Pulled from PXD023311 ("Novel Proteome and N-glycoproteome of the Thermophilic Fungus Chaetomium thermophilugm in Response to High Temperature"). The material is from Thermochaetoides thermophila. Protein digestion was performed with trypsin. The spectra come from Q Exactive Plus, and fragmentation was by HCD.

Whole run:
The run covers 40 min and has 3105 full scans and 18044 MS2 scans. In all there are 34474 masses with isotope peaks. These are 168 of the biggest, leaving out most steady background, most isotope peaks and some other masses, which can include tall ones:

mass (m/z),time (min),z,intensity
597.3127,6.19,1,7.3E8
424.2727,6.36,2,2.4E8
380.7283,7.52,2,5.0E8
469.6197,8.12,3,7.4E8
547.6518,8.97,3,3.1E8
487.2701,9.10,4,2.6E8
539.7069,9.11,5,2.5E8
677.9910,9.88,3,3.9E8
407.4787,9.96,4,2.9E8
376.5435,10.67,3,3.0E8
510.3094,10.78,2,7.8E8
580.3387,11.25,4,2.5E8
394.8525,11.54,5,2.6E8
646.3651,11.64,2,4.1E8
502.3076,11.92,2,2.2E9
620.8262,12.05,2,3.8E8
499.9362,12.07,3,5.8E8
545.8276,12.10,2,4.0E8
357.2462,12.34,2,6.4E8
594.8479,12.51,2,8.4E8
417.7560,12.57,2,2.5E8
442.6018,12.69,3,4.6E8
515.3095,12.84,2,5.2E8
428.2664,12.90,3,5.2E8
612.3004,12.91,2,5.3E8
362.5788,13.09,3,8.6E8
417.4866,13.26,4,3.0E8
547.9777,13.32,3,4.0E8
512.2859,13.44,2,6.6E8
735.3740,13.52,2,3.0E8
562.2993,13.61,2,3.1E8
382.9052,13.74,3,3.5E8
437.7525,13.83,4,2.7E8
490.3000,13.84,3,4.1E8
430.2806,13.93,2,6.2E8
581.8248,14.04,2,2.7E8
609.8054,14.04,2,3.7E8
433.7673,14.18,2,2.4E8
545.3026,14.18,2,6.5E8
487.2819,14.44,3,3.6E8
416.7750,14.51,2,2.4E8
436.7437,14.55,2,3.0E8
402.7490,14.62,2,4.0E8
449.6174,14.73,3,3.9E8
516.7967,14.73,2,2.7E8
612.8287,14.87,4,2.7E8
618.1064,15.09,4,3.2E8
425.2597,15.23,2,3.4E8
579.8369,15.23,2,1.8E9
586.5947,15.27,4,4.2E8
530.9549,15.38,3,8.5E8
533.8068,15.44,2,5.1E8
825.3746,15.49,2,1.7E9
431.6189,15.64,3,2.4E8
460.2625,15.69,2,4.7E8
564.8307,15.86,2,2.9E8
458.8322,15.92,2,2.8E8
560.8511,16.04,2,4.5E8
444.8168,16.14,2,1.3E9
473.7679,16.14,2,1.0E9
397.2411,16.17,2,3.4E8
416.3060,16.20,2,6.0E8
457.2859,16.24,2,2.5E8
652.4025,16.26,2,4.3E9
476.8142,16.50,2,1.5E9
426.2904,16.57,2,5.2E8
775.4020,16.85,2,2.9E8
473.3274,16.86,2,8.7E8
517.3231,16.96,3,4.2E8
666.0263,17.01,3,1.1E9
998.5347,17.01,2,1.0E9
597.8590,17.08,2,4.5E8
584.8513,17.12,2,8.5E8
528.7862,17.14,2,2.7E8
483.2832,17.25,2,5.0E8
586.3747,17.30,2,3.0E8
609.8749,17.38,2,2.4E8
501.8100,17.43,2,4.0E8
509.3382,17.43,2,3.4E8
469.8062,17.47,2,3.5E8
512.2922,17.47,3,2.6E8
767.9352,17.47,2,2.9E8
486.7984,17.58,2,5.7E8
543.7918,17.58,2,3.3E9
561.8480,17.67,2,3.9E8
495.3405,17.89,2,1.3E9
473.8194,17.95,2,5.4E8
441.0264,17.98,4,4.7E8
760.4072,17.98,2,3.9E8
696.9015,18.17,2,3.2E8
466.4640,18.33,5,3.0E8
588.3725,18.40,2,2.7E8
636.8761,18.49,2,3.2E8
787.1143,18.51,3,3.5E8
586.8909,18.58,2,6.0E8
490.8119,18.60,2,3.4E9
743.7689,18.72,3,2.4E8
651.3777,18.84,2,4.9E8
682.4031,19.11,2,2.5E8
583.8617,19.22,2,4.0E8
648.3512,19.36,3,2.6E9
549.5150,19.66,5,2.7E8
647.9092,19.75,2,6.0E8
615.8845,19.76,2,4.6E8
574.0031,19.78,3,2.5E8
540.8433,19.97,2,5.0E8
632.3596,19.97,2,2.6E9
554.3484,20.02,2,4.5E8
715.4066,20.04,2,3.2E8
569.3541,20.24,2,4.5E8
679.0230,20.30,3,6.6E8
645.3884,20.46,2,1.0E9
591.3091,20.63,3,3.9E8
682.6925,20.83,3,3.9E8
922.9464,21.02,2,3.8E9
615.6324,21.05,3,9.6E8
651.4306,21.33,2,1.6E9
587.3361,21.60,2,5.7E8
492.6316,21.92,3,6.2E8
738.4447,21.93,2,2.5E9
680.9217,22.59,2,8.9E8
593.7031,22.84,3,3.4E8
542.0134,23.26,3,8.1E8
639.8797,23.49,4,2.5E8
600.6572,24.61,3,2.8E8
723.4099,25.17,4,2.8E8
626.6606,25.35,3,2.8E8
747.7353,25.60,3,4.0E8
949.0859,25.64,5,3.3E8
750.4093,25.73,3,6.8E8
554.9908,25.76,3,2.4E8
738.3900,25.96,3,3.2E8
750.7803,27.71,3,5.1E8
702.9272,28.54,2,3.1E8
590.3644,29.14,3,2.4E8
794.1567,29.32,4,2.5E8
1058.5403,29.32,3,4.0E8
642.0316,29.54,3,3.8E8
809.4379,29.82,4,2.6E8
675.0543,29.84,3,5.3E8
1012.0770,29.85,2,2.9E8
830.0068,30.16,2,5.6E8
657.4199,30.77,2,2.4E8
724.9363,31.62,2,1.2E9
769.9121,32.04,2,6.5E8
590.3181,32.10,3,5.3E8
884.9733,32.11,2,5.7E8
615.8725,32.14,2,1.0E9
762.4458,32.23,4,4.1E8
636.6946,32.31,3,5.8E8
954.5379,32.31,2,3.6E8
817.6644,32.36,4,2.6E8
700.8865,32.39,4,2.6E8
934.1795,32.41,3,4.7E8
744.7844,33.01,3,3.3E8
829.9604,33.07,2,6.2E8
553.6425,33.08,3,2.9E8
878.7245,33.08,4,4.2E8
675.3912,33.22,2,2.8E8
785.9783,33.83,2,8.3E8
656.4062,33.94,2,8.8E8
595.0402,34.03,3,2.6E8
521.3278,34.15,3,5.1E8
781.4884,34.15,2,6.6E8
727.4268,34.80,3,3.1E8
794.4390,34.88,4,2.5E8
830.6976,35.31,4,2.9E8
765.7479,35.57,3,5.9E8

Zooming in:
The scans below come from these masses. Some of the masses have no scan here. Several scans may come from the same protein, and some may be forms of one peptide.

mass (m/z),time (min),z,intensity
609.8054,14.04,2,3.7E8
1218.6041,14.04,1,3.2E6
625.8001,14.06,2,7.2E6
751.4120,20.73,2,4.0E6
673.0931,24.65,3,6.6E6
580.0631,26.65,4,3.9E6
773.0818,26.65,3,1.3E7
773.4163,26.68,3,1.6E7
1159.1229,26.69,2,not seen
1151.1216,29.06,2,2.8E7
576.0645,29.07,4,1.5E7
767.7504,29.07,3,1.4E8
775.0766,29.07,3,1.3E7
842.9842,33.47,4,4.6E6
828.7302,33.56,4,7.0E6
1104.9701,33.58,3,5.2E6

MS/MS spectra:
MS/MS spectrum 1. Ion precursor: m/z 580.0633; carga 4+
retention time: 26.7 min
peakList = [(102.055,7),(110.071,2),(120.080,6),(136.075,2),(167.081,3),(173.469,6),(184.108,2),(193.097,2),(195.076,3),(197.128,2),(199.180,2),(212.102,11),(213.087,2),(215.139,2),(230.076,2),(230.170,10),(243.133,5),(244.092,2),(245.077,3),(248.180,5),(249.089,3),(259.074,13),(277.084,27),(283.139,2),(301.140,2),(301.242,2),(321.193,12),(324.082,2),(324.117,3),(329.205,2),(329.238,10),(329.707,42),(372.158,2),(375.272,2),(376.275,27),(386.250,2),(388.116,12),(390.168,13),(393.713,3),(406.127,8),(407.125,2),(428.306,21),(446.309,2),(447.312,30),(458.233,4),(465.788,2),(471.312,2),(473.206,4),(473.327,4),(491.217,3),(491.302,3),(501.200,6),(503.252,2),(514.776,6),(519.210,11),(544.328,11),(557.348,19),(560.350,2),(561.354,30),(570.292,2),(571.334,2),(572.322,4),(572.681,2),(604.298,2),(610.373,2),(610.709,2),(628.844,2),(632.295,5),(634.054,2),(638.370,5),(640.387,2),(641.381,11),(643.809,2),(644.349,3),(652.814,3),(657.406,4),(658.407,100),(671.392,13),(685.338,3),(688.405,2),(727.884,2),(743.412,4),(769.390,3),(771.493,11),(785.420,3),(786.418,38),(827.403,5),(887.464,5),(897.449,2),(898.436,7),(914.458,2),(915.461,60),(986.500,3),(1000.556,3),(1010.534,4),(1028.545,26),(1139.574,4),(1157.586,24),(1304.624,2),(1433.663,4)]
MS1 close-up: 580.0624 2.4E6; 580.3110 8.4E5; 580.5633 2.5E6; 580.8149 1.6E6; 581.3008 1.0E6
Ion assignments: 658.41 is y4, 915.46 is b6, 329.71 is y4^2+, 786.42 is b5, 561.35 is y3, 447.31 is y2, 376.28 is y1, 277.08 is int(EM(ox)), 1028.55 is b7, 1157.59 is b8, 428.31 is b2, 557.35 is b3, 390.17 is int(LEM(ox)), 259.07 is int(EM(ox)-H2O), 671.39 is b4, 321.19 is y4-NH3^2+, 388.12 is int(EM(ox)E-H2O), 544.33 is y3-NH3, 641.38 is y4-NH3, 519.21 is int(ELEM(ox)), 771.49 is y5, 212.10 is int(PN), 230.17 is tag ion, 329.24 is b1, 406.13 is int(EM(ox)E), 102.06 is immonium E, 898.44 is b6-NH3, 243.13 is int(EL), 887.46 is a6, 1433.66 is b10, 572.32 is y8-NH3^2+, 1010.53 is b7-H2O, 1139.57 is b8-H2O, 245.08 is int(DE), 249.09 is int(EM(ox)-CO), 769.39 is b5-NH3, 1000.56 is a7, 215.14 is int(EL-CO), 897.45 is b6-H2O, 184.11 is int(PN-CO), 230.08 is int(ND), 283.14 is int(PNA), 372.16 is int(LEM(ox)-H2O), 1304.62 is b9, 503.25 is int(M(ox)EII), 301.24 is a1, 244.09 is int(EN), 386.25 is y5^2+
ID: (tmt)-VVENDELEM(ox)EIIPNAK(tmt)
Confidence: 0.99
Other possibilities: nothing close
From: UTP--glucose-1-phosphate uridylyltransferase (CTHT_0053750, G0SBJ0, Chaetomium thermophilum)

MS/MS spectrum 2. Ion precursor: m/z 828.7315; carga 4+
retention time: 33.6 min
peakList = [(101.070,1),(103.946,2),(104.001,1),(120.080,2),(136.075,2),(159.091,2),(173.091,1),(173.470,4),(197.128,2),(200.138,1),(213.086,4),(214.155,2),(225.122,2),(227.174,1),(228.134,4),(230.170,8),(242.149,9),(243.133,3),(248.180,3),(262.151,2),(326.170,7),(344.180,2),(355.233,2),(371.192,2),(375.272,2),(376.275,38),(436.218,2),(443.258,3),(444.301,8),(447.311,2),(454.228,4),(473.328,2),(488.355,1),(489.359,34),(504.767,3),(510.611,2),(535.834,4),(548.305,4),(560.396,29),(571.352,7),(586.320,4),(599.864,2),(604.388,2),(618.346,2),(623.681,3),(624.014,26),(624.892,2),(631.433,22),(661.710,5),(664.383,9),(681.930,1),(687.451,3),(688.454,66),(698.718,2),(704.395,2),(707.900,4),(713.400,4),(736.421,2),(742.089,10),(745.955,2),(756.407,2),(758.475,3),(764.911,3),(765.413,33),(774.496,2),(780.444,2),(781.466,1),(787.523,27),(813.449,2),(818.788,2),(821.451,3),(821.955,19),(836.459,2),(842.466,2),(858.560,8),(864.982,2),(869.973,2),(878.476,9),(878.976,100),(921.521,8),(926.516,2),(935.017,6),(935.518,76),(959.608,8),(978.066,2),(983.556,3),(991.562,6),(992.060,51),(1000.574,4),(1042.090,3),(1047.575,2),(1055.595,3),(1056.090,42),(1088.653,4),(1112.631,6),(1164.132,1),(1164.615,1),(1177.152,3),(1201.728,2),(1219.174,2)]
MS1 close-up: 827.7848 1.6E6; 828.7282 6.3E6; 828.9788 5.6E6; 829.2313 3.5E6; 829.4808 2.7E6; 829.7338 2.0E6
Ion assignments: 878.98 is b13^2+, 935.52 is b14^2+, 688.45 is y5, 992.06 is b15^2+, 1056.09 is b16^2+, 376.28 is y1, 489.36 is y2, 765.41 is b11^2+, 560.40 is y3, 787.52 is y6, 631.43 is y4, 821.96 is b12^2+, 242.15 is int(LQ), 664.38 is b9^2+, 959.61 is y8, 230.17 is tag ion, 858.56 is y7, 444.30 is b2, 571.35 is b7^2+, 326.17 is int(LET-H2O), 1112.63 is b17^2+, 228.13 is int(IN), 535.83 is b6^2+, 1088.65 is y9, 707.90 is b10^2+, 713.40 is b5, 243.13 is int(LE), 1177.15 is b18^2+, 983.56 is b15-NH3^2+, 599.86 is b8^2+, 355.23 is int(ILQ), 1047.58 is b16-NH3^2+, 371.19 is int(QLE), 813.45 is b12-NH3^2+, 756.41 is b11-H2O^2+, 344.18 is int(LET), 214.16 is int(LQ-CO), 1201.73 is y10, 926.52 is b14-H2O^2+, 869.97 is b13-H2O^2+, 225.12 is int(LE-H2O), 101.07 is immonium Q, 173.09 is int(TA), 200.14 is int(IN-CO), 227.17 is int(IL)
ID: (tmt)-TIPGDK(tmt)AGESDINILQLETAVGAAIK(tmt)
Confidence: 0.99
Other possibilities: nothing close
From: UTP--glucose-1-phosphate uridylyltransferase (CTHT_0053750, G0SBJ0, Chaetomium thermophilum)

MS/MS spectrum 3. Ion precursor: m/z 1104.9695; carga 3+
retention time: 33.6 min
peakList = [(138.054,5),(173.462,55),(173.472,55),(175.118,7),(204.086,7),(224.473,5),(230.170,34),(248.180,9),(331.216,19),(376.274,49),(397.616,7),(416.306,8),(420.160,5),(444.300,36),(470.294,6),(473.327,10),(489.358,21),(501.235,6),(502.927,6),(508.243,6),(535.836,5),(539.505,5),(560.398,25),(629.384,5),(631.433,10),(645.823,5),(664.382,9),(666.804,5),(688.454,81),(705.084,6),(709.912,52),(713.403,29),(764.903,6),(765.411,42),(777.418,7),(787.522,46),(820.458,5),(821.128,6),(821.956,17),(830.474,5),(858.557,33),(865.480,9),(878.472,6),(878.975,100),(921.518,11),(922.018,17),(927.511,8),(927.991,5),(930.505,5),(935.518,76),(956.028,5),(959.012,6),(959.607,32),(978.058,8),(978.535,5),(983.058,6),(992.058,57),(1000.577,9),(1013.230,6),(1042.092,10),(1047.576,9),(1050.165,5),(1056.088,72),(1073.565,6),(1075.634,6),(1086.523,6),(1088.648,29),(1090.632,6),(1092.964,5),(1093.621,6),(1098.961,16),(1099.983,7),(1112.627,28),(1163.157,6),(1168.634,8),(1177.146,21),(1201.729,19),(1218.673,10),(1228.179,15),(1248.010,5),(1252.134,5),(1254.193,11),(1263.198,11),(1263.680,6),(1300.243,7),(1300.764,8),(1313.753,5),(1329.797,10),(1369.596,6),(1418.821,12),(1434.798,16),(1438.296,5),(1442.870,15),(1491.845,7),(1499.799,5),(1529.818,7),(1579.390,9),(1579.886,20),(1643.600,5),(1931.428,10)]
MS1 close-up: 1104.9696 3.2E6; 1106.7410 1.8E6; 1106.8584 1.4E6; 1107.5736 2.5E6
Ion assignments: 878.98 is b13^2+, 688.45 is y5, 935.52 is b14^2+, 1056.09 is b16^2+, 992.06 is b15^2+, 376.27 is y1, 787.52 is y6, 765.41 is b11^2+, 444.30 is b2, 230.17 is tag ion, 858.56 is y7, 959.61 is y8, 1088.65 is y9, 713.40 is b5, 1112.63 is b17^2+, 560.40 is y3, 489.36 is y2, 1177.15 is b18^2+, 1201.73 is y10, 331.22 is b1, 821.96 is b12^2+, 1098.96 is parent-NH3^3+, 1434.80 is y24^2+, 1442.87 is y12, 1263.20 is b20^2+, 1254.19 is b20-H2O^2+, 631.43 is y4, 1218.67 is b19-H2O^2+, 1329.80 is y11, 1047.58 is b16-NH3^2+, 664.38 is b9^2+, 416.31 is a2, 1168.63 is b18-NH3^2+, 1529.82 is b11, 1300.24 is y21^2+, 983.06 is b15-H2O^2+, 535.84 is b6^2+
ID: (tmt)-TIPGDK(tmt)AGESDINILQLETAVGAAIK(tmt) selected as M+1
Confidence: 0.99
Other possibilities: nothing close
From: UTP--glucose-1-phosphate uridylyltransferase (CTHT_0053750, G0SBJ0, Chaetomium thermophilum)

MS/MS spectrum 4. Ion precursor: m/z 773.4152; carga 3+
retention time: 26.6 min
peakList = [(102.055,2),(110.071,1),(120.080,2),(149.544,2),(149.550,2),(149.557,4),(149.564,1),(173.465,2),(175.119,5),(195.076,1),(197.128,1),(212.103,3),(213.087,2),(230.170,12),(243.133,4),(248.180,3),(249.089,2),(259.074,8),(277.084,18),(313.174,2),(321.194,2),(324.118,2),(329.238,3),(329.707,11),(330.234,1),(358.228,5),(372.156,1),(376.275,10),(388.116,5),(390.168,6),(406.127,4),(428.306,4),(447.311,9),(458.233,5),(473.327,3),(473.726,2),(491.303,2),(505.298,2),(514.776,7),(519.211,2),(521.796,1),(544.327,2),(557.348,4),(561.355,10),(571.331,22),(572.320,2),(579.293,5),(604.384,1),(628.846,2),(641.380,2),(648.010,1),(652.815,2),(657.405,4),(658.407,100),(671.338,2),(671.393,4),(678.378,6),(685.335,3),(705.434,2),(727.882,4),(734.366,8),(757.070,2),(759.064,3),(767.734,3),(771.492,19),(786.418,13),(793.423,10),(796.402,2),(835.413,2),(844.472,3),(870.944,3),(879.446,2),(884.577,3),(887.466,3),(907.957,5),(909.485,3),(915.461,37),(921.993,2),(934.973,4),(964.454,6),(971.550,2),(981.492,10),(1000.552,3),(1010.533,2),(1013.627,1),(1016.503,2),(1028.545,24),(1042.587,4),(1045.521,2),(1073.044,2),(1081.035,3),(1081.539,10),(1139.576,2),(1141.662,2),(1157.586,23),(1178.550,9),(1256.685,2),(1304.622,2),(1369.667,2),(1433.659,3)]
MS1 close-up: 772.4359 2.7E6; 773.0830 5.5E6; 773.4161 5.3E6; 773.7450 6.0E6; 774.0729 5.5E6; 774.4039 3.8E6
Ion assignments: 658.41 is y4, 915.46 is b6, 1028.55 is b7, 1157.59 is b8, 771.49 is y5, 277.08 is int(EM(ox)), 786.42 is b5, 230.17 is tag ion, 329.71 is y4^2+, 376.28 is y1, 561.36 is y3, 447.31 is y2, 259.07 is int(EM(ox)-H2O), 390.17 is int(LEM(ox)), 388.12 is int(EM(ox)E-H2O), 243.13 is int(EL), 428.31 is b2, 406.13 is int(EM(ox)E), 671.39 is b4, 557.35 is b3, 884.58 is y6, 212.10 is int(PN), 1000.55 is a7, 1433.66 is b10, 887.47 is a6, 329.24 is b1, 102.06 is immonium E, 249.09 is int(EM(ox)-CO), 641.38 is y4-NH3, 544.33 is y3-NH3, 572.32 is y8-NH3^2+, 321.19 is y4-NH3^2+, 1139.58 is b8-H2O, 1010.53 is b7-H2O, 1304.62 is b9, 519.21 is int(ELEM(ox)), 1369.67 is b10-CH4SO, 372.16 is int(LEM(ox)-H2O)
ID: (tmt)-VVENDELEM(ox)EIIPNAK(tmt) selected as M+1
Confidence: 0.99
Other possibilities: nothing close
From: UTP--glucose-1-phosphate uridylyltransferase (CTHT_0053750, G0SBJ0, Chaetomium thermophilum)

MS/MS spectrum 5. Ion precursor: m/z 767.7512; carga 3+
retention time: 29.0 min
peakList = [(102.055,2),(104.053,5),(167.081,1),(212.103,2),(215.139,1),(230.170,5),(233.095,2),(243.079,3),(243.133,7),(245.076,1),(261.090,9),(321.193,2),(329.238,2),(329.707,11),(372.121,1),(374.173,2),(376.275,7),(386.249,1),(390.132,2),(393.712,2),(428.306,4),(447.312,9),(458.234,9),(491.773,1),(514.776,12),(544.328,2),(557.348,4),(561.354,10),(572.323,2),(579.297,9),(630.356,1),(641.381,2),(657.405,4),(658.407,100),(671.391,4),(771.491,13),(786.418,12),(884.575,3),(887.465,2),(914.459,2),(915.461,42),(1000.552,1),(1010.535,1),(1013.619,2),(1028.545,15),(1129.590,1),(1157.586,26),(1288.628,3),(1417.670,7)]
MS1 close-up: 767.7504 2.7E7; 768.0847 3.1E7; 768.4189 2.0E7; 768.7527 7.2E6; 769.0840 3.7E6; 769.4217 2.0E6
Compared with scan 1, the neutral mass is about 15.99 Da lighter. Shared peaks include that scan's b8, y1, y2, y3, y4, y4^2+, y5 and y5^2+. Shifted by that mass: that scan's b9 to 1288.63, b10 to 1417.67.
Ion assignments: 658.41 is y4, 915.46 is b6, 1157.59 is b8, 1028.55 is b7, 771.49 is y5, 786.42 is b5, 329.71 is y4^2+, 561.35 is y3, 261.09 is int(EM), 447.31 is y2, 376.28 is y1, 243.13 is int(EL), 1417.67 is b10, 230.17 is tag ion, 104.05 is immonium M, 428.31 is b2, 671.39 is b4, 557.35 is b3, 884.58 is y6, 1288.63 is b9, 243.08 is int(EM-H2O), 641.38 is y4-NH3, 212.10 is int(PN), 321.19 is y4-NH3^2+, 233.10 is int(EM-CO), 390.13 is int(EME), 544.33 is y3-NH3, 329.24 is b1, 102.06 is immonium E, 887.47 is a6, 1013.62 is y7, 374.17 is int(LEM), 372.12 is int(EME-H2O), 215.14 is int(EL-CO), 386.25 is y5^2+, 1129.59 is a8, 245.08 is int(DE), 1000.55 is a7, 1010.54 is b7-H2O
ID: (tmt)-VVENDELEMEIIPNAK(tmt)
Confidence: 0.99
Other possibilities: nothing close
From: UTP--glucose-1-phosphate uridylyltransferase (CTHT_0053750, G0SBJ0, Chaetomium thermophilum)

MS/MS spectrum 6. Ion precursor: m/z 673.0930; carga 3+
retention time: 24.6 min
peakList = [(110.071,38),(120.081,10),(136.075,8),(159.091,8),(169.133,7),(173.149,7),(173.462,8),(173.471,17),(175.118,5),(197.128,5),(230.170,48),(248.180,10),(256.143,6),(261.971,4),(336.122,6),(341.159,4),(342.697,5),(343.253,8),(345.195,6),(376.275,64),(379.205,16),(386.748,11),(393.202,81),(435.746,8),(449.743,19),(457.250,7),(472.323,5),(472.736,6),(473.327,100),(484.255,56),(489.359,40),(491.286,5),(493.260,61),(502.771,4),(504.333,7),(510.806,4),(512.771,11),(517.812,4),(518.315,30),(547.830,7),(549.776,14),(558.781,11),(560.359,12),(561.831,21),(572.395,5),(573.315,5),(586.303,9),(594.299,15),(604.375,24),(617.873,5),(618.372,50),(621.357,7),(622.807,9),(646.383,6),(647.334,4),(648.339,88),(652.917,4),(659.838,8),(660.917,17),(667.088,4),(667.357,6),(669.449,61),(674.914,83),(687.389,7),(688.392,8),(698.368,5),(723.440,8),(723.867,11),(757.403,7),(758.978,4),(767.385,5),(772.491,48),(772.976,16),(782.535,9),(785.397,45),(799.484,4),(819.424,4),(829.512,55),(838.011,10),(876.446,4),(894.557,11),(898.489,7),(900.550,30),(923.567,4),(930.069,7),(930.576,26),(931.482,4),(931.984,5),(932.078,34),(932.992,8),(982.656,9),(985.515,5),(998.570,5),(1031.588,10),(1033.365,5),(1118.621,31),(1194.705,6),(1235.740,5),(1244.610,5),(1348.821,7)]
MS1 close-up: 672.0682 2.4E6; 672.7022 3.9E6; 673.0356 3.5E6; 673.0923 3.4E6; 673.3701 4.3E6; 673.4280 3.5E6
Ion assignments: 473.33 is y2, 674.91 is b7^2+, 376.28 is y1, 669.45 is y4, 618.37 is b6^2+, 230.17 is tag ion, 518.32 is b4^2+, 561.83 is b5^2+, 772.98 is b9^2+, 838.01 is y10^2+, 782.54 is y5, 982.66 is y7, 343.25 is b1, 723.44 is b8^2+, 136.08 is immonium Y, 1348.82 is b7, 1235.74 is b6, 572.40 is y3, 667.09 is parent-H2O^3+
ID: (tmt)-IYK(tmt)D(cam)SLLPVPK(tmt)
Confidence: 0.75
Other possibilities: nothing close
From: UTP--glucose-1-phosphate uridylyltransferase (CTHT_0053750, G0SBJ0, Chaetomium thermophilum), if the peptide is right

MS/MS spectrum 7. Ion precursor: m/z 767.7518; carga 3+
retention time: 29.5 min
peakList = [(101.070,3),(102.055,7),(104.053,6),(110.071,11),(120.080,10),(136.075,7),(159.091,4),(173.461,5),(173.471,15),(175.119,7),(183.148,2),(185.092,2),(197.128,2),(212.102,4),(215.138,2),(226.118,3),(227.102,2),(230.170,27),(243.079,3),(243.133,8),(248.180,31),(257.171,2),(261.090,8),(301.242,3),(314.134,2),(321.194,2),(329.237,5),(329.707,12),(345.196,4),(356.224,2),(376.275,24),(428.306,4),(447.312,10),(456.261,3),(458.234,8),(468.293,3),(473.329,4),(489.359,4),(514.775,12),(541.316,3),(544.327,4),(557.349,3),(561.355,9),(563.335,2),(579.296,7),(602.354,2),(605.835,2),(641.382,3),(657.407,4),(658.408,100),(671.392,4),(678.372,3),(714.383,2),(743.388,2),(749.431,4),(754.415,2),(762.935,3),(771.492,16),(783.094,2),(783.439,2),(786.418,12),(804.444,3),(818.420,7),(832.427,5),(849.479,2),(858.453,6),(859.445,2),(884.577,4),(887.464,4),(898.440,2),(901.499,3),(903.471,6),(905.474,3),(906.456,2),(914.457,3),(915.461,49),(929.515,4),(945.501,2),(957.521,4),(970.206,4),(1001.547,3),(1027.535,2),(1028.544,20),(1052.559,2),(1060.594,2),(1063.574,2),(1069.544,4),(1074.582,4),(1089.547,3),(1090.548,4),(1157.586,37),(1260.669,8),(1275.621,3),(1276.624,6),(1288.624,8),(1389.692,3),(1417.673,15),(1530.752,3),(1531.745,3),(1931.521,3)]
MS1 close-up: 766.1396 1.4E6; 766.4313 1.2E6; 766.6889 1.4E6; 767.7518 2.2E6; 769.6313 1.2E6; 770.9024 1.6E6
Same precursor as scan 5. Shared peaks include scan 5's b10, y1, y2, y3, y4, y4^2+, y5 and y6.
Ion assignments: 658.41 is y4, 915.46 is b6, 1157.59 is b8, 230.17 is tag ion, 376.28 is y1, 1028.54 is b7, 771.49 is y5, 1417.67 is b10, 786.42 is b5, 329.71 is y4^2+, 447.31 is y2, 561.36 is y3, 261.09 is int(EM), 1288.62 is b9, 243.13 is int(EL), 102.06 is immonium E, 104.05 is immonium M, 329.24 is b1, 428.31 is b2, 884.58 is y6, 887.46 is a6, 671.39 is b4, 544.33 is y3-NH3, 212.10 is int(PN), 243.08 is int(EM-H2O), 641.38 is y4-NH3, 1531.75 is b11 iso1, 557.35 is b3, 1530.75 is b11, 301.24 is a1, 898.44 is b6-NH3, 215.14 is int(EL-CO), 321.19 is y4-NH3^2+
ID: (tmt)-VVENDELEMEIIPNAK(tmt)
Confidence: 0.99
Other possibilities: nothing close
From: UTP--glucose-1-phosphate uridylyltransferase (CTHT_0053750, G0SBJ0, Chaetomium thermophilum)

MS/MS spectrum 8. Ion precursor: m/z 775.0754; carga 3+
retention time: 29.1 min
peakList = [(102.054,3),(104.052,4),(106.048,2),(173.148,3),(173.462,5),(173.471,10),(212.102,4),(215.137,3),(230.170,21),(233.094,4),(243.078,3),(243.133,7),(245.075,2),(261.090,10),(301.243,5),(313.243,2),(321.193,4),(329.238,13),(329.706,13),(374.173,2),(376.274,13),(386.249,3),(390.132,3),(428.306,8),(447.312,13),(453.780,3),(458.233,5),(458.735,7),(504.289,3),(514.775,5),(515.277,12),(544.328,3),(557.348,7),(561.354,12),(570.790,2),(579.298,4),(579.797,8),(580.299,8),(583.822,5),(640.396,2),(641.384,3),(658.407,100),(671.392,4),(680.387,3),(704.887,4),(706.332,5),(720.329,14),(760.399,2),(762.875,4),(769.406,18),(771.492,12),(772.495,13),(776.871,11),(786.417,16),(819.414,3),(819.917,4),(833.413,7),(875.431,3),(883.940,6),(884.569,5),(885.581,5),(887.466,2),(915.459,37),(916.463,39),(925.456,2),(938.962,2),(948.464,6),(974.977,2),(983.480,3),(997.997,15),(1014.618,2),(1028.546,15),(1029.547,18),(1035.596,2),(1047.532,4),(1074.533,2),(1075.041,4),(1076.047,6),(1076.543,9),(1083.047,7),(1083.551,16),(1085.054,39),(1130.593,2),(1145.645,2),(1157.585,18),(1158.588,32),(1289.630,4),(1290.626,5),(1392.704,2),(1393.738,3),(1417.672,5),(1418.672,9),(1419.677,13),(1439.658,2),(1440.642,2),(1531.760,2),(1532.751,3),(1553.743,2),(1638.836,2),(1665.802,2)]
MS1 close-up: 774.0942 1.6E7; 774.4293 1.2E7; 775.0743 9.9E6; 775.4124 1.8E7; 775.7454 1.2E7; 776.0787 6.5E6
Relative to scan 7, this peptide measures about 21.97 Da heavier. Shared peaks include that scan's b8, y1, y2, y3, y4, y4^2+, y5 and y6. Moved by the same mass: scan 7's b10 to 1439.66.
Ion assignments: 658.41 is y4, 916.46 is b6 iso1, 915.46 is b6, 230.17 is tag ion, 1029.55 is b7 iso1, 769.41 is y11^2+, 1157.59 is b8, 786.42 is b5, 998.00 is y15^2+, 1028.55 is b7, 329.71 is y4^2+, 447.31 is y2, 329.24 is b1, 376.27 is y1, 561.35 is y3, 771.49 is y5, 261.09 is int(EM), 428.31 is b2, 557.35 is b3, 243.13 is int(EL), 948.46 is y14^2+, 883.94 is y13^2+, 301.24 is a1, 583.82 is y8^2+, 885.58 is y6 iso1, 884.57 is y6, 671.39 is b4, 104.05 is immonium M, 704.89 is y10^2+, 321.19 is y4-NH3^2+, 212.10 is int(PN), 233.09 is int(EM-CO), 102.05 is immonium E, 544.33 is y3-NH3, 215.14 is int(EL-CO), 641.38 is y4-NH3, 386.25 is y5^2+, 243.08 is int(EM-H2O), 875.43 is y13-NH3^2+, 1439.66 is b10, 1035.60 is y7, 1665.80 is b12, 887.47 is a6, 245.08 is int(DE), 640.40 is y4-H2O, 374.17 is int(LEM), 760.40 is y11-H2O^2+
ID: (tmt)-VVENDELEMEIIPNAK(tmt) + a sodium ion in place of a proton (+21.982 Da) (site open)
Confidence: 0.90
Other possibilities: nothing close
From: UTP--glucose-1-phosphate uridylyltransferase (CTHT_0053750, G0SBJ0, Chaetomium thermophilum)

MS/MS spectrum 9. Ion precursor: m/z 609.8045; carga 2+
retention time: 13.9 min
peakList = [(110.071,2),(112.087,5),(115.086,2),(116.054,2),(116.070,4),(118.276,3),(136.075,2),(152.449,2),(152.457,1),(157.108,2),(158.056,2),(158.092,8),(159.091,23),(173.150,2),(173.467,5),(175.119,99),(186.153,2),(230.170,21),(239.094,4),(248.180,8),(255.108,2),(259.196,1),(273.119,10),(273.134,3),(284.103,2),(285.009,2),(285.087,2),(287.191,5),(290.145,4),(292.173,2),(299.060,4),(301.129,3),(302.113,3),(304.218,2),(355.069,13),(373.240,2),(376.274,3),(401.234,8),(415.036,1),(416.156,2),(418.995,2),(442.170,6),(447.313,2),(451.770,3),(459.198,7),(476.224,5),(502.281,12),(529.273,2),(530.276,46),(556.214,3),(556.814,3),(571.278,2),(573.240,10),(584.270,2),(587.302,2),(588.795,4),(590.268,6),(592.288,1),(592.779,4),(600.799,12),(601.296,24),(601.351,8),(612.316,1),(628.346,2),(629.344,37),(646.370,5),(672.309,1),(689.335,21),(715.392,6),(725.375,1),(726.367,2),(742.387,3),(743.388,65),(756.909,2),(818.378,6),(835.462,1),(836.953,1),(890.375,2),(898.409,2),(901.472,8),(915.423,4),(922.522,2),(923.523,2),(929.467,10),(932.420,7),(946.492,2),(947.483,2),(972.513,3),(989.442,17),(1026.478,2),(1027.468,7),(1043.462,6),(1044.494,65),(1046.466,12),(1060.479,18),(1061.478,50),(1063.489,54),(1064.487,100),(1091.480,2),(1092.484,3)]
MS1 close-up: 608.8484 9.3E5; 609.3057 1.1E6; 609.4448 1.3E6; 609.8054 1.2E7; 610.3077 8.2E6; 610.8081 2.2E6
Ion assignments: 175.12 is y1, 1044.49 is b7, 743.39 is b5, 530.28 is b3, 629.34 is b4, 601.30 is parent-NH3^2+, 159.09 is immonium W, 230.17 is tag ion, 689.34 is y5, 502.28 is a3, 600.80 is parent-H2O^2+, 573.24 is y4-NH3, 929.47 is b6, 273.12 is y2-NH3, 901.47 is a6, 601.35 is a4, 158.09 is y1-NH3, 401.23 is b2, 932.42 is y7, 459.20 is y3-NH3, 1027.47 is b7-NH3, 818.38 is y6, 715.39 is a5, 590.27 is y4, 476.22 is y3, 287.19 is b1, 112.09 is immonium R-NH3, 290.15 is y2, 273.13 is int(NW-CO), 301.13 is int(NW), 302.11 is int(WD), 416.16 is int(NWD), 373.24 is a2, 157.11 is y1-H2O, 1026.48 is b7-H2O, 726.37 is b5-NH3, 672.31 is y5-NH3, 612.32 is b4-NH3, 725.38 is b5-H2O, 259.20 is a1
ID: (tmt)-GNEVNWDR
Confidence: 0.99
Other possibilities: nothing close
From: UTP--glucose-1-phosphate uridylyltransferase (CTHT_0053750, G0SBJ0, Chaetomium thermophilum)

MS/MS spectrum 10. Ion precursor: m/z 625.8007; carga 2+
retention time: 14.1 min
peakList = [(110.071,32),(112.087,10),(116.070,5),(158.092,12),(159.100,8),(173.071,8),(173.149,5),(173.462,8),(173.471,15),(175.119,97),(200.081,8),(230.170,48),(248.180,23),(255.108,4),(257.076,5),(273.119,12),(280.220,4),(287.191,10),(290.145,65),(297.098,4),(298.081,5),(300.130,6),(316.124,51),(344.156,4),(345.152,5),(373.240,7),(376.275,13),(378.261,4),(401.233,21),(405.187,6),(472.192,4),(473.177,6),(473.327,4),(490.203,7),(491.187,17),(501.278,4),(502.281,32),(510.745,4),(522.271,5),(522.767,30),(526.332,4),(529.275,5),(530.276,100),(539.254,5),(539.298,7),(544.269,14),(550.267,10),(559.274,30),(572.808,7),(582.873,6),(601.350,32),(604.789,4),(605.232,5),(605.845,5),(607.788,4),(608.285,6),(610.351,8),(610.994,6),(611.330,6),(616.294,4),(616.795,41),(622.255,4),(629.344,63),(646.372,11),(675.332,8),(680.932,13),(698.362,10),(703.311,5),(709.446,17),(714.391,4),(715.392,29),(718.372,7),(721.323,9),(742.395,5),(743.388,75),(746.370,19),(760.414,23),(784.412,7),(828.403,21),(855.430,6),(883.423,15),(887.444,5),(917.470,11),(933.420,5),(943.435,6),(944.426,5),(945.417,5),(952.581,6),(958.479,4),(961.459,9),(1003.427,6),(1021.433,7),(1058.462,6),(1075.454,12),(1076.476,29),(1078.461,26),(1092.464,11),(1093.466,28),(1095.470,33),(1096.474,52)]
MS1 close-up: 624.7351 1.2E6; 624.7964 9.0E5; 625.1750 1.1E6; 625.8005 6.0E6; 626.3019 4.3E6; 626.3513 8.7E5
Against scan 9, the neutral mass is about 31.99 Da heavier. The peaks in common include scan 9's b1, b2, b3, b4, b5, y1 and y2. Shifted by that mass: that scan's b6 to 961.46, b7 to 1076.48, y4 to 622.26, y5 to 721.32.
Ion assignments: 530.28 is b3, 175.12 is y1, 743.39 is b5, 290.15 is y2, 629.34 is b4, 230.17 is tag ion, 616.80 is parent-H2O^2+, 502.28 is a3, 601.35 is a4, 1076.48 is b7, 715.39 is a5, 401.23 is b2, 491.19 is y3-NH3, 158.09 is y1-NH3, 273.12 is y2-NH3, 287.19 is b1, 112.09 is immonium R-NH3, 721.32 is y5, 961.46 is b6, 373.24 is a2, 490.20 is y3-H2O, 611.33 is b4-H2O, 1058.46 is b7-H2O, 605.23 is y4-NH3, 703.31 is y5-H2O, 944.43 is b6-NH3, 622.26 is y4
ID: (tmt)-GNEVNW(diox)DR
Confidence: 0.90
Other possibilities: nothing close
From: UTP--glucose-1-phosphate uridylyltransferase (CTHT_0053750, G0SBJ0, Chaetomium thermophilum)

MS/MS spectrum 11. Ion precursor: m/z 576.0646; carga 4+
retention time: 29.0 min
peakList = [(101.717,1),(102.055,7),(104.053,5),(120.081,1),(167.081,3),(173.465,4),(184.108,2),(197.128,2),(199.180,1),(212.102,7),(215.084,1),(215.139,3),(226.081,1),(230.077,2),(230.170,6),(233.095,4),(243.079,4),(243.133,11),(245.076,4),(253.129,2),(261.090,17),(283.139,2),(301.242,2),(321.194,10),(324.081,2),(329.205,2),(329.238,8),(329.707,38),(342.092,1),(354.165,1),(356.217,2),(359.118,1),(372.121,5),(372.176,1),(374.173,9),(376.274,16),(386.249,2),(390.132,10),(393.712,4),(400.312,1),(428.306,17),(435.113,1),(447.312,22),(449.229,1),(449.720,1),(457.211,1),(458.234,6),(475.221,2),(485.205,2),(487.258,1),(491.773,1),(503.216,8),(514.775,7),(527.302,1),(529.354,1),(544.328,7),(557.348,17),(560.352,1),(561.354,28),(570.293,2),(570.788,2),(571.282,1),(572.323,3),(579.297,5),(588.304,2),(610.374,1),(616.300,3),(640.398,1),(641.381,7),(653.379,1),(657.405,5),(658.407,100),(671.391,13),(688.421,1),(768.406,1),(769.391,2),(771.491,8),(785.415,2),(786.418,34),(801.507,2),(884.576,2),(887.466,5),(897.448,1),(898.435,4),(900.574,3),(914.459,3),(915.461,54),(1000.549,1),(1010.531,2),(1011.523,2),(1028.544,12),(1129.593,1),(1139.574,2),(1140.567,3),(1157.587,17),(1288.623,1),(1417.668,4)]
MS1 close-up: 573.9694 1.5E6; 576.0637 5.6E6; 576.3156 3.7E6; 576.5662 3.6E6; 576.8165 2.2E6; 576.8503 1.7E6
Same neutral mass as scan 5, in a different charge state and at about the same time. Recurring here: scan 5's y1, y2, y3, y4, y4^2+, y5, y5^2+ and y6.
Ion assignments: 658.41 is y4, 915.46 is b6, 329.71 is y4^2+, 786.42 is b5, 561.35 is y3, 447.31 is y2, 261.09 is int(EM), 428.31 is b2, 1157.59 is b8, 557.35 is b3, 376.27 is y1, 671.39 is b4, 1028.54 is b7, 243.13 is int(EL), 321.19 is y4-NH3^2+, 390.13 is int(EME), 374.17 is int(LEM), 771.49 is y5, 503.22 is int(ELEM), 329.24 is b1, 102.06 is immonium E, 544.33 is y3-NH3, 641.38 is y4-NH3, 212.10 is int(PN), 230.17 is tag ion, 887.47 is a6, 104.05 is immonium M, 372.12 is int(EME-H2O), 1417.67 is b10, 898.44 is b6-NH3, 243.08 is int(EM-H2O), 233.10 is int(EM-CO), 245.08 is int(DE), 1140.57 is b8-NH3, 215.14 is int(EL-CO), 769.39 is b5-NH3, 1011.52 is b7-NH3, 1139.57 is b8-H2O, 386.25 is y5^2+, 230.08 is int(ND), 283.14 is int(PNA), 1010.53 is b7-H2O, 884.58 is y6, 184.11 is int(PN-CO), 301.24 is a1, 356.22 is int(EII), 897.45 is b6-H2O, 359.12 is int(END), 1288.62 is b9, 487.26 is int(MEII), 372.18 is int(ELE), 768.41 is b5-H2O, 354.17 is int(ELE-H2O), 653.38 is b4-H2O, 400.31 is a2, 1000.55 is a7, 640.40 is y4-H2O, 529.35 is a3, 1129.59 is a8
ID: (tmt)-VVENDELEMEIIPNAK(tmt)
Confidence: 0.99
Other possibilities: nothing close
From: UTP--glucose-1-phosphate uridylyltransferase (CTHT_0053750, G0SBJ0, Chaetomium thermophilum)

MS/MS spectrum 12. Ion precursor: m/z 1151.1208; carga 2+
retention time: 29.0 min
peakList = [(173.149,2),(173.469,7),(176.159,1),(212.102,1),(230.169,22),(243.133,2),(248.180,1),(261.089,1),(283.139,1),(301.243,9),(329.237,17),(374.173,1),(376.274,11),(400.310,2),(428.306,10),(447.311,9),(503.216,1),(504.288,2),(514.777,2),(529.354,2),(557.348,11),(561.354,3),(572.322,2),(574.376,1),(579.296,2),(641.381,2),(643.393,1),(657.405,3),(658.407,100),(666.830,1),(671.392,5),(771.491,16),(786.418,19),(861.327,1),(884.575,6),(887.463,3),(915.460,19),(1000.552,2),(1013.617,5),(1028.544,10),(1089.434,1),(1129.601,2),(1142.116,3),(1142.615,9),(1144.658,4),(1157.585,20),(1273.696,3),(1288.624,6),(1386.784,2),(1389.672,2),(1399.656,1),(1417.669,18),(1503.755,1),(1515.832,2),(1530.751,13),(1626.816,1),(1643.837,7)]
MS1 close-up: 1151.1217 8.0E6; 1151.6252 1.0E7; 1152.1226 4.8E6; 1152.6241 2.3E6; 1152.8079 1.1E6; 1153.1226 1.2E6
Same neutral mass as scan 11, at another charge and at about the same time. Recurring here: that scan's b9, b10, y1, y2, y3, y4, y5 and y6.
Ion assignments: 658.41 is y4, 230.17 is tag ion, 1157.59 is b8, 915.46 is b6, 786.42 is b5, 1417.67 is b10, 329.24 is b1, 771.49 is y5, 1530.75 is b11, 557.35 is b3, 376.27 is y1, 428.31 is b2, 1028.54 is b7, 447.31 is y2, 1142.62 is parent-NH3^2+, 301.24 is a1, 1643.84 is b12, 1288.62 is b9, 884.58 is y6, 1013.62 is y7, 671.39 is b4, 1144.66 is y8, 887.46 is a6, 1142.12 is parent-H2O^2+, 1273.70 is y9, 561.35 is y3, 1389.67 is a10, 641.38 is y4-NH3, 400.31 is a2, 1000.55 is a7, 1386.78 is y10, 1515.83 is y11, 529.35 is a3, 243.13 is int(EL), 503.22 is int(ELEM), 261.09 is int(EM), 1399.66 is b10-H2O, 283.14 is int(PNA), 643.39 is a4, 1626.82 is b12-NH3, 212.10 is int(PN), 374.17 is int(LEM)
ID: (tmt)-VVENDELEMEIIPNAK(tmt)
Confidence: 0.99
Other possibilities: nothing close
From: UTP--glucose-1-phosphate uridylyltransferase (CTHT_0053750, G0SBJ0, Chaetomium thermophilum)

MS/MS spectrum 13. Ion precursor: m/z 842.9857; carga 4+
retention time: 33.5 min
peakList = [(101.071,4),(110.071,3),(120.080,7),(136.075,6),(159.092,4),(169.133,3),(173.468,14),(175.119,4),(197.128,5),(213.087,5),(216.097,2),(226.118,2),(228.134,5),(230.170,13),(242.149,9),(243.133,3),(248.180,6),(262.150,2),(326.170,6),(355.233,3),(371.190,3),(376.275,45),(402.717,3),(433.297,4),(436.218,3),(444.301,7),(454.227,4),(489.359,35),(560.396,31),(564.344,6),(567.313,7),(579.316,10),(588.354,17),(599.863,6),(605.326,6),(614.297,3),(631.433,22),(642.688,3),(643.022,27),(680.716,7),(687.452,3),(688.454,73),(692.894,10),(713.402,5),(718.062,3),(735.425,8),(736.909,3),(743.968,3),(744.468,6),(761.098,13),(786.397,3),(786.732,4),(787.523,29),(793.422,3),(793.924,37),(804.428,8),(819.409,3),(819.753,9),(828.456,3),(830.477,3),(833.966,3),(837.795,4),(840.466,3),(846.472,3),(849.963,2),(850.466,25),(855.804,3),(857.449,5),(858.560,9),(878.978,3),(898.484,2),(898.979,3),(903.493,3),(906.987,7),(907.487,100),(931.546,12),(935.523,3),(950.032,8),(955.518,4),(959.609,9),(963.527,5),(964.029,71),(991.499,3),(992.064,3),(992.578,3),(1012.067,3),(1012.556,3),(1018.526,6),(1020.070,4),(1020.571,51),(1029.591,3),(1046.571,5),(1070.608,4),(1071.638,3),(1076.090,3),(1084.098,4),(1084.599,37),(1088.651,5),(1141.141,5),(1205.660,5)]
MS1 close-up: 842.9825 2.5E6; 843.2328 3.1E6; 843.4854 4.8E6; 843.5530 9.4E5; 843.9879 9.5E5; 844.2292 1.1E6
Ion assignments: 907.49 is b13^2+, 688.45 is y5, 964.03 is b14^2+, 1020.57 is b15^2+, 376.28 is y1, 1084.60 is b16^2+, 793.92 is b11^2+, 489.36 is y2, 560.40 is y3, 787.52 is y6, 850.47 is b12^2+, 631.43 is y4, 230.17 is tag ion, 692.89 is b9^2+, 858.56 is y7, 242.15 is int(LQ), 959.61 is y8, 444.30 is b2, 599.86 is b8^2+, 1141.14 is b17^2+, 713.40 is b5, 228.13 is int(IN), 1088.65 is y9, 1205.66 is b18^2+, 101.07 is immonium Q, 955.52 is b14-NH3^2+, 243.13 is int(LE), 371.19 is int(QLE), 898.98 is b13-NH3^2+, 355.23 is int(ILQ), 1076.09 is b16-NH3^2+, 898.48 is b13-H2O^2+
ID: (tmt)-TIPGDK(tmt)AGE(cam)SDINILQLETAVGAAIK(tmt)
Confidence: 0.40
Other possibilities: (tmt)-TIPGD(cam)K(tmt)AGESDINILQLETAVGAAIK(tmt) [0.25]
Positional isomers that this scan does not fully resolve.
From: UTP--glucose-1-phosphate uridylyltransferase (CTHT_0053750, G0SBJ0, Chaetomium thermophilum), if the peptide is right

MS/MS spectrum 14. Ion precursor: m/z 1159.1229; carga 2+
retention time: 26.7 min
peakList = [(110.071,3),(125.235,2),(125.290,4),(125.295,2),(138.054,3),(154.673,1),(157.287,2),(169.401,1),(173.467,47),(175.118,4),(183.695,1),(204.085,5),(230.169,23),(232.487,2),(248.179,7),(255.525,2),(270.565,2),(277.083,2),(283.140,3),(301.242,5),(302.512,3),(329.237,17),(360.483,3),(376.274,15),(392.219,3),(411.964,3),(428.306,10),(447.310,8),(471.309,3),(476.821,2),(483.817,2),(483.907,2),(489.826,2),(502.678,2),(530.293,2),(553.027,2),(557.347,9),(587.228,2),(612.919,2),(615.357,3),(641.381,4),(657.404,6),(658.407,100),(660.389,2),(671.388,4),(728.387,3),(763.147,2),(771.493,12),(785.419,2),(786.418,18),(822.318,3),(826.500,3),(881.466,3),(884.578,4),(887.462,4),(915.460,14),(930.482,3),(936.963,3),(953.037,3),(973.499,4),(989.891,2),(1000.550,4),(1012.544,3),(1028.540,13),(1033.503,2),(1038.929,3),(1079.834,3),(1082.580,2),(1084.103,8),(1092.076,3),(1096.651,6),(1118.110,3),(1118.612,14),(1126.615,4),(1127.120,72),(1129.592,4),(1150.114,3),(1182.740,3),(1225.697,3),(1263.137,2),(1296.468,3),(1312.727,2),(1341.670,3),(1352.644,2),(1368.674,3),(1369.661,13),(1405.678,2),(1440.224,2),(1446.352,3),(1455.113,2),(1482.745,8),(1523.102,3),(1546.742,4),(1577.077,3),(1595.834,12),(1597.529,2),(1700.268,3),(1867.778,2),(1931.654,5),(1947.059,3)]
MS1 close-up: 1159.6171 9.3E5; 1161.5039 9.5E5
The same neutral mass as scan 1, at another charge and at about the same time. Shared peaks include scan 1's b4, b5, b6, b7, y1, y2, y4 and y5.
Ion assignments: 658.41 is y4, 1127.12 is parent-CH4SO^2+, 230.17 is tag ion, 786.42 is b5, 329.24 is b1, 376.27 is y1, 915.46 is b6, 1028.54 is b7, 1369.66 is b10-CH4SO, 771.49 is y5, 1595.83 is b12-CH4SO, 428.31 is b2, 557.35 is b3, 447.31 is y2, 1482.75 is b11-CH4SO, 1096.65 is y8-CH4SO, 301.24 is a1, 1546.74 is b11, 671.39 is b4, 641.38 is y4-NH3, 887.46 is a6, 1000.55 is a7, 884.58 is y6, 1150.11 is parent-H2O^2+, 283.14 is int(PNA), 1225.70 is y9-CH4SO, 936.96 is y14-NH3^2+
ID: (tmt)-VVENDELEM(ox)EIIPNAK(tmt)
Confidence: 0.99
Other possibilities: nothing close
From: UTP--glucose-1-phosphate uridylyltransferase (CTHT_0053750, G0SBJ0, Chaetomium thermophilum)

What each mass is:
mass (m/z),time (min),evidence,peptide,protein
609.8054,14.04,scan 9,(tmt)-GNEVNWDR,UTP--glucose-1-phosphate uridylyltransferase (G0SBJ0)
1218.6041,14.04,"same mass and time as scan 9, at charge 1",(tmt)-GNEVNWDR,UTP--glucose-1-phosphate uridylyltransferase (G0SBJ0)
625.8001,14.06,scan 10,(tmt)-GNEVNW(diox)DR,UTP--glucose-1-phosphate uridylyltransferase (G0SBJ0)
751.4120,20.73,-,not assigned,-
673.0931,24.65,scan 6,(tmt)-IYK(tmt)D(cam)SLLPVPK(tmt) (uncertain),"UTP--glucose-1-phosphate uridylyltransferase (G0SBJ0), if the peptide is right"
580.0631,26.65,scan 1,(tmt)-VVENDELEM(ox)EIIPNAK(tmt),UTP--glucose-1-phosphate uridylyltransferase (G0SBJ0)
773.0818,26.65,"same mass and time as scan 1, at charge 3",(tmt)-VVENDELEM(ox)EIIPNAK(tmt),UTP--glucose-1-phosphate uridylyltransferase (G0SBJ0)
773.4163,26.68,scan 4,(tmt)-VVENDELEM(ox)EIIPNAK(tmt) selected as M+1,UTP--glucose-1-phosphate uridylyltransferase (G0SBJ0)
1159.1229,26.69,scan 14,(tmt)-VVENDELEM(ox)EIIPNAK(tmt),UTP--glucose-1-phosphate uridylyltransferase (G0SBJ0)
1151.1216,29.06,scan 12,(tmt)-VVENDELEMEIIPNAK(tmt),UTP--glucose-1-phosphate uridylyltransferase (G0SBJ0)
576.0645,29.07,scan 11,(tmt)-VVENDELEMEIIPNAK(tmt),UTP--glucose-1-phosphate uridylyltransferase (G0SBJ0)
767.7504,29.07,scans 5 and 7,(tmt)-VVENDELEMEIIPNAK(tmt),UTP--glucose-1-phosphate uridylyltransferase (G0SBJ0)
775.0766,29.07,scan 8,(tmt)-VVENDELEMEIIPNAK(tmt) with a sodium ion in place of a proton (+21.982 Da) (unlocalised),UTP--glucose-1-phosphate uridylyltransferase (G0SBJ0)
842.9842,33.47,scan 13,(tmt)-TIPGDK(tmt)AGE(cam)SDINILQLETAVGAAIK(tmt) (only a guess),"UTP--glucose-1-phosphate uridylyltransferase (G0SBJ0), if the peptide is right"
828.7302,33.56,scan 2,(tmt)-TIPGDK(tmt)AGESDINILQLETAVGAAIK(tmt),UTP--glucose-1-phosphate uridylyltransferase (G0SBJ0)
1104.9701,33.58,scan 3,(tmt)-TIPGDK(tmt)AGESDINILQLETAVGAAIK(tmt) selected as M+1,UTP--glucose-1-phosphate uridylyltransferase (G0SBJ0)

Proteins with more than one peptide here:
- Scans 1, 2, 3, 4, 5, 7, 8, 9, 10, 11, 12 and 14: 3 peptides of UTP--glucose-1-phosphate uridylyltransferase (CTHT_0053750, G0SBJ0, Chaetomium thermophilum). These scans cover residues 170-177 and 431-472 of its 602 residues. Scans 6 and 13 may belong here too.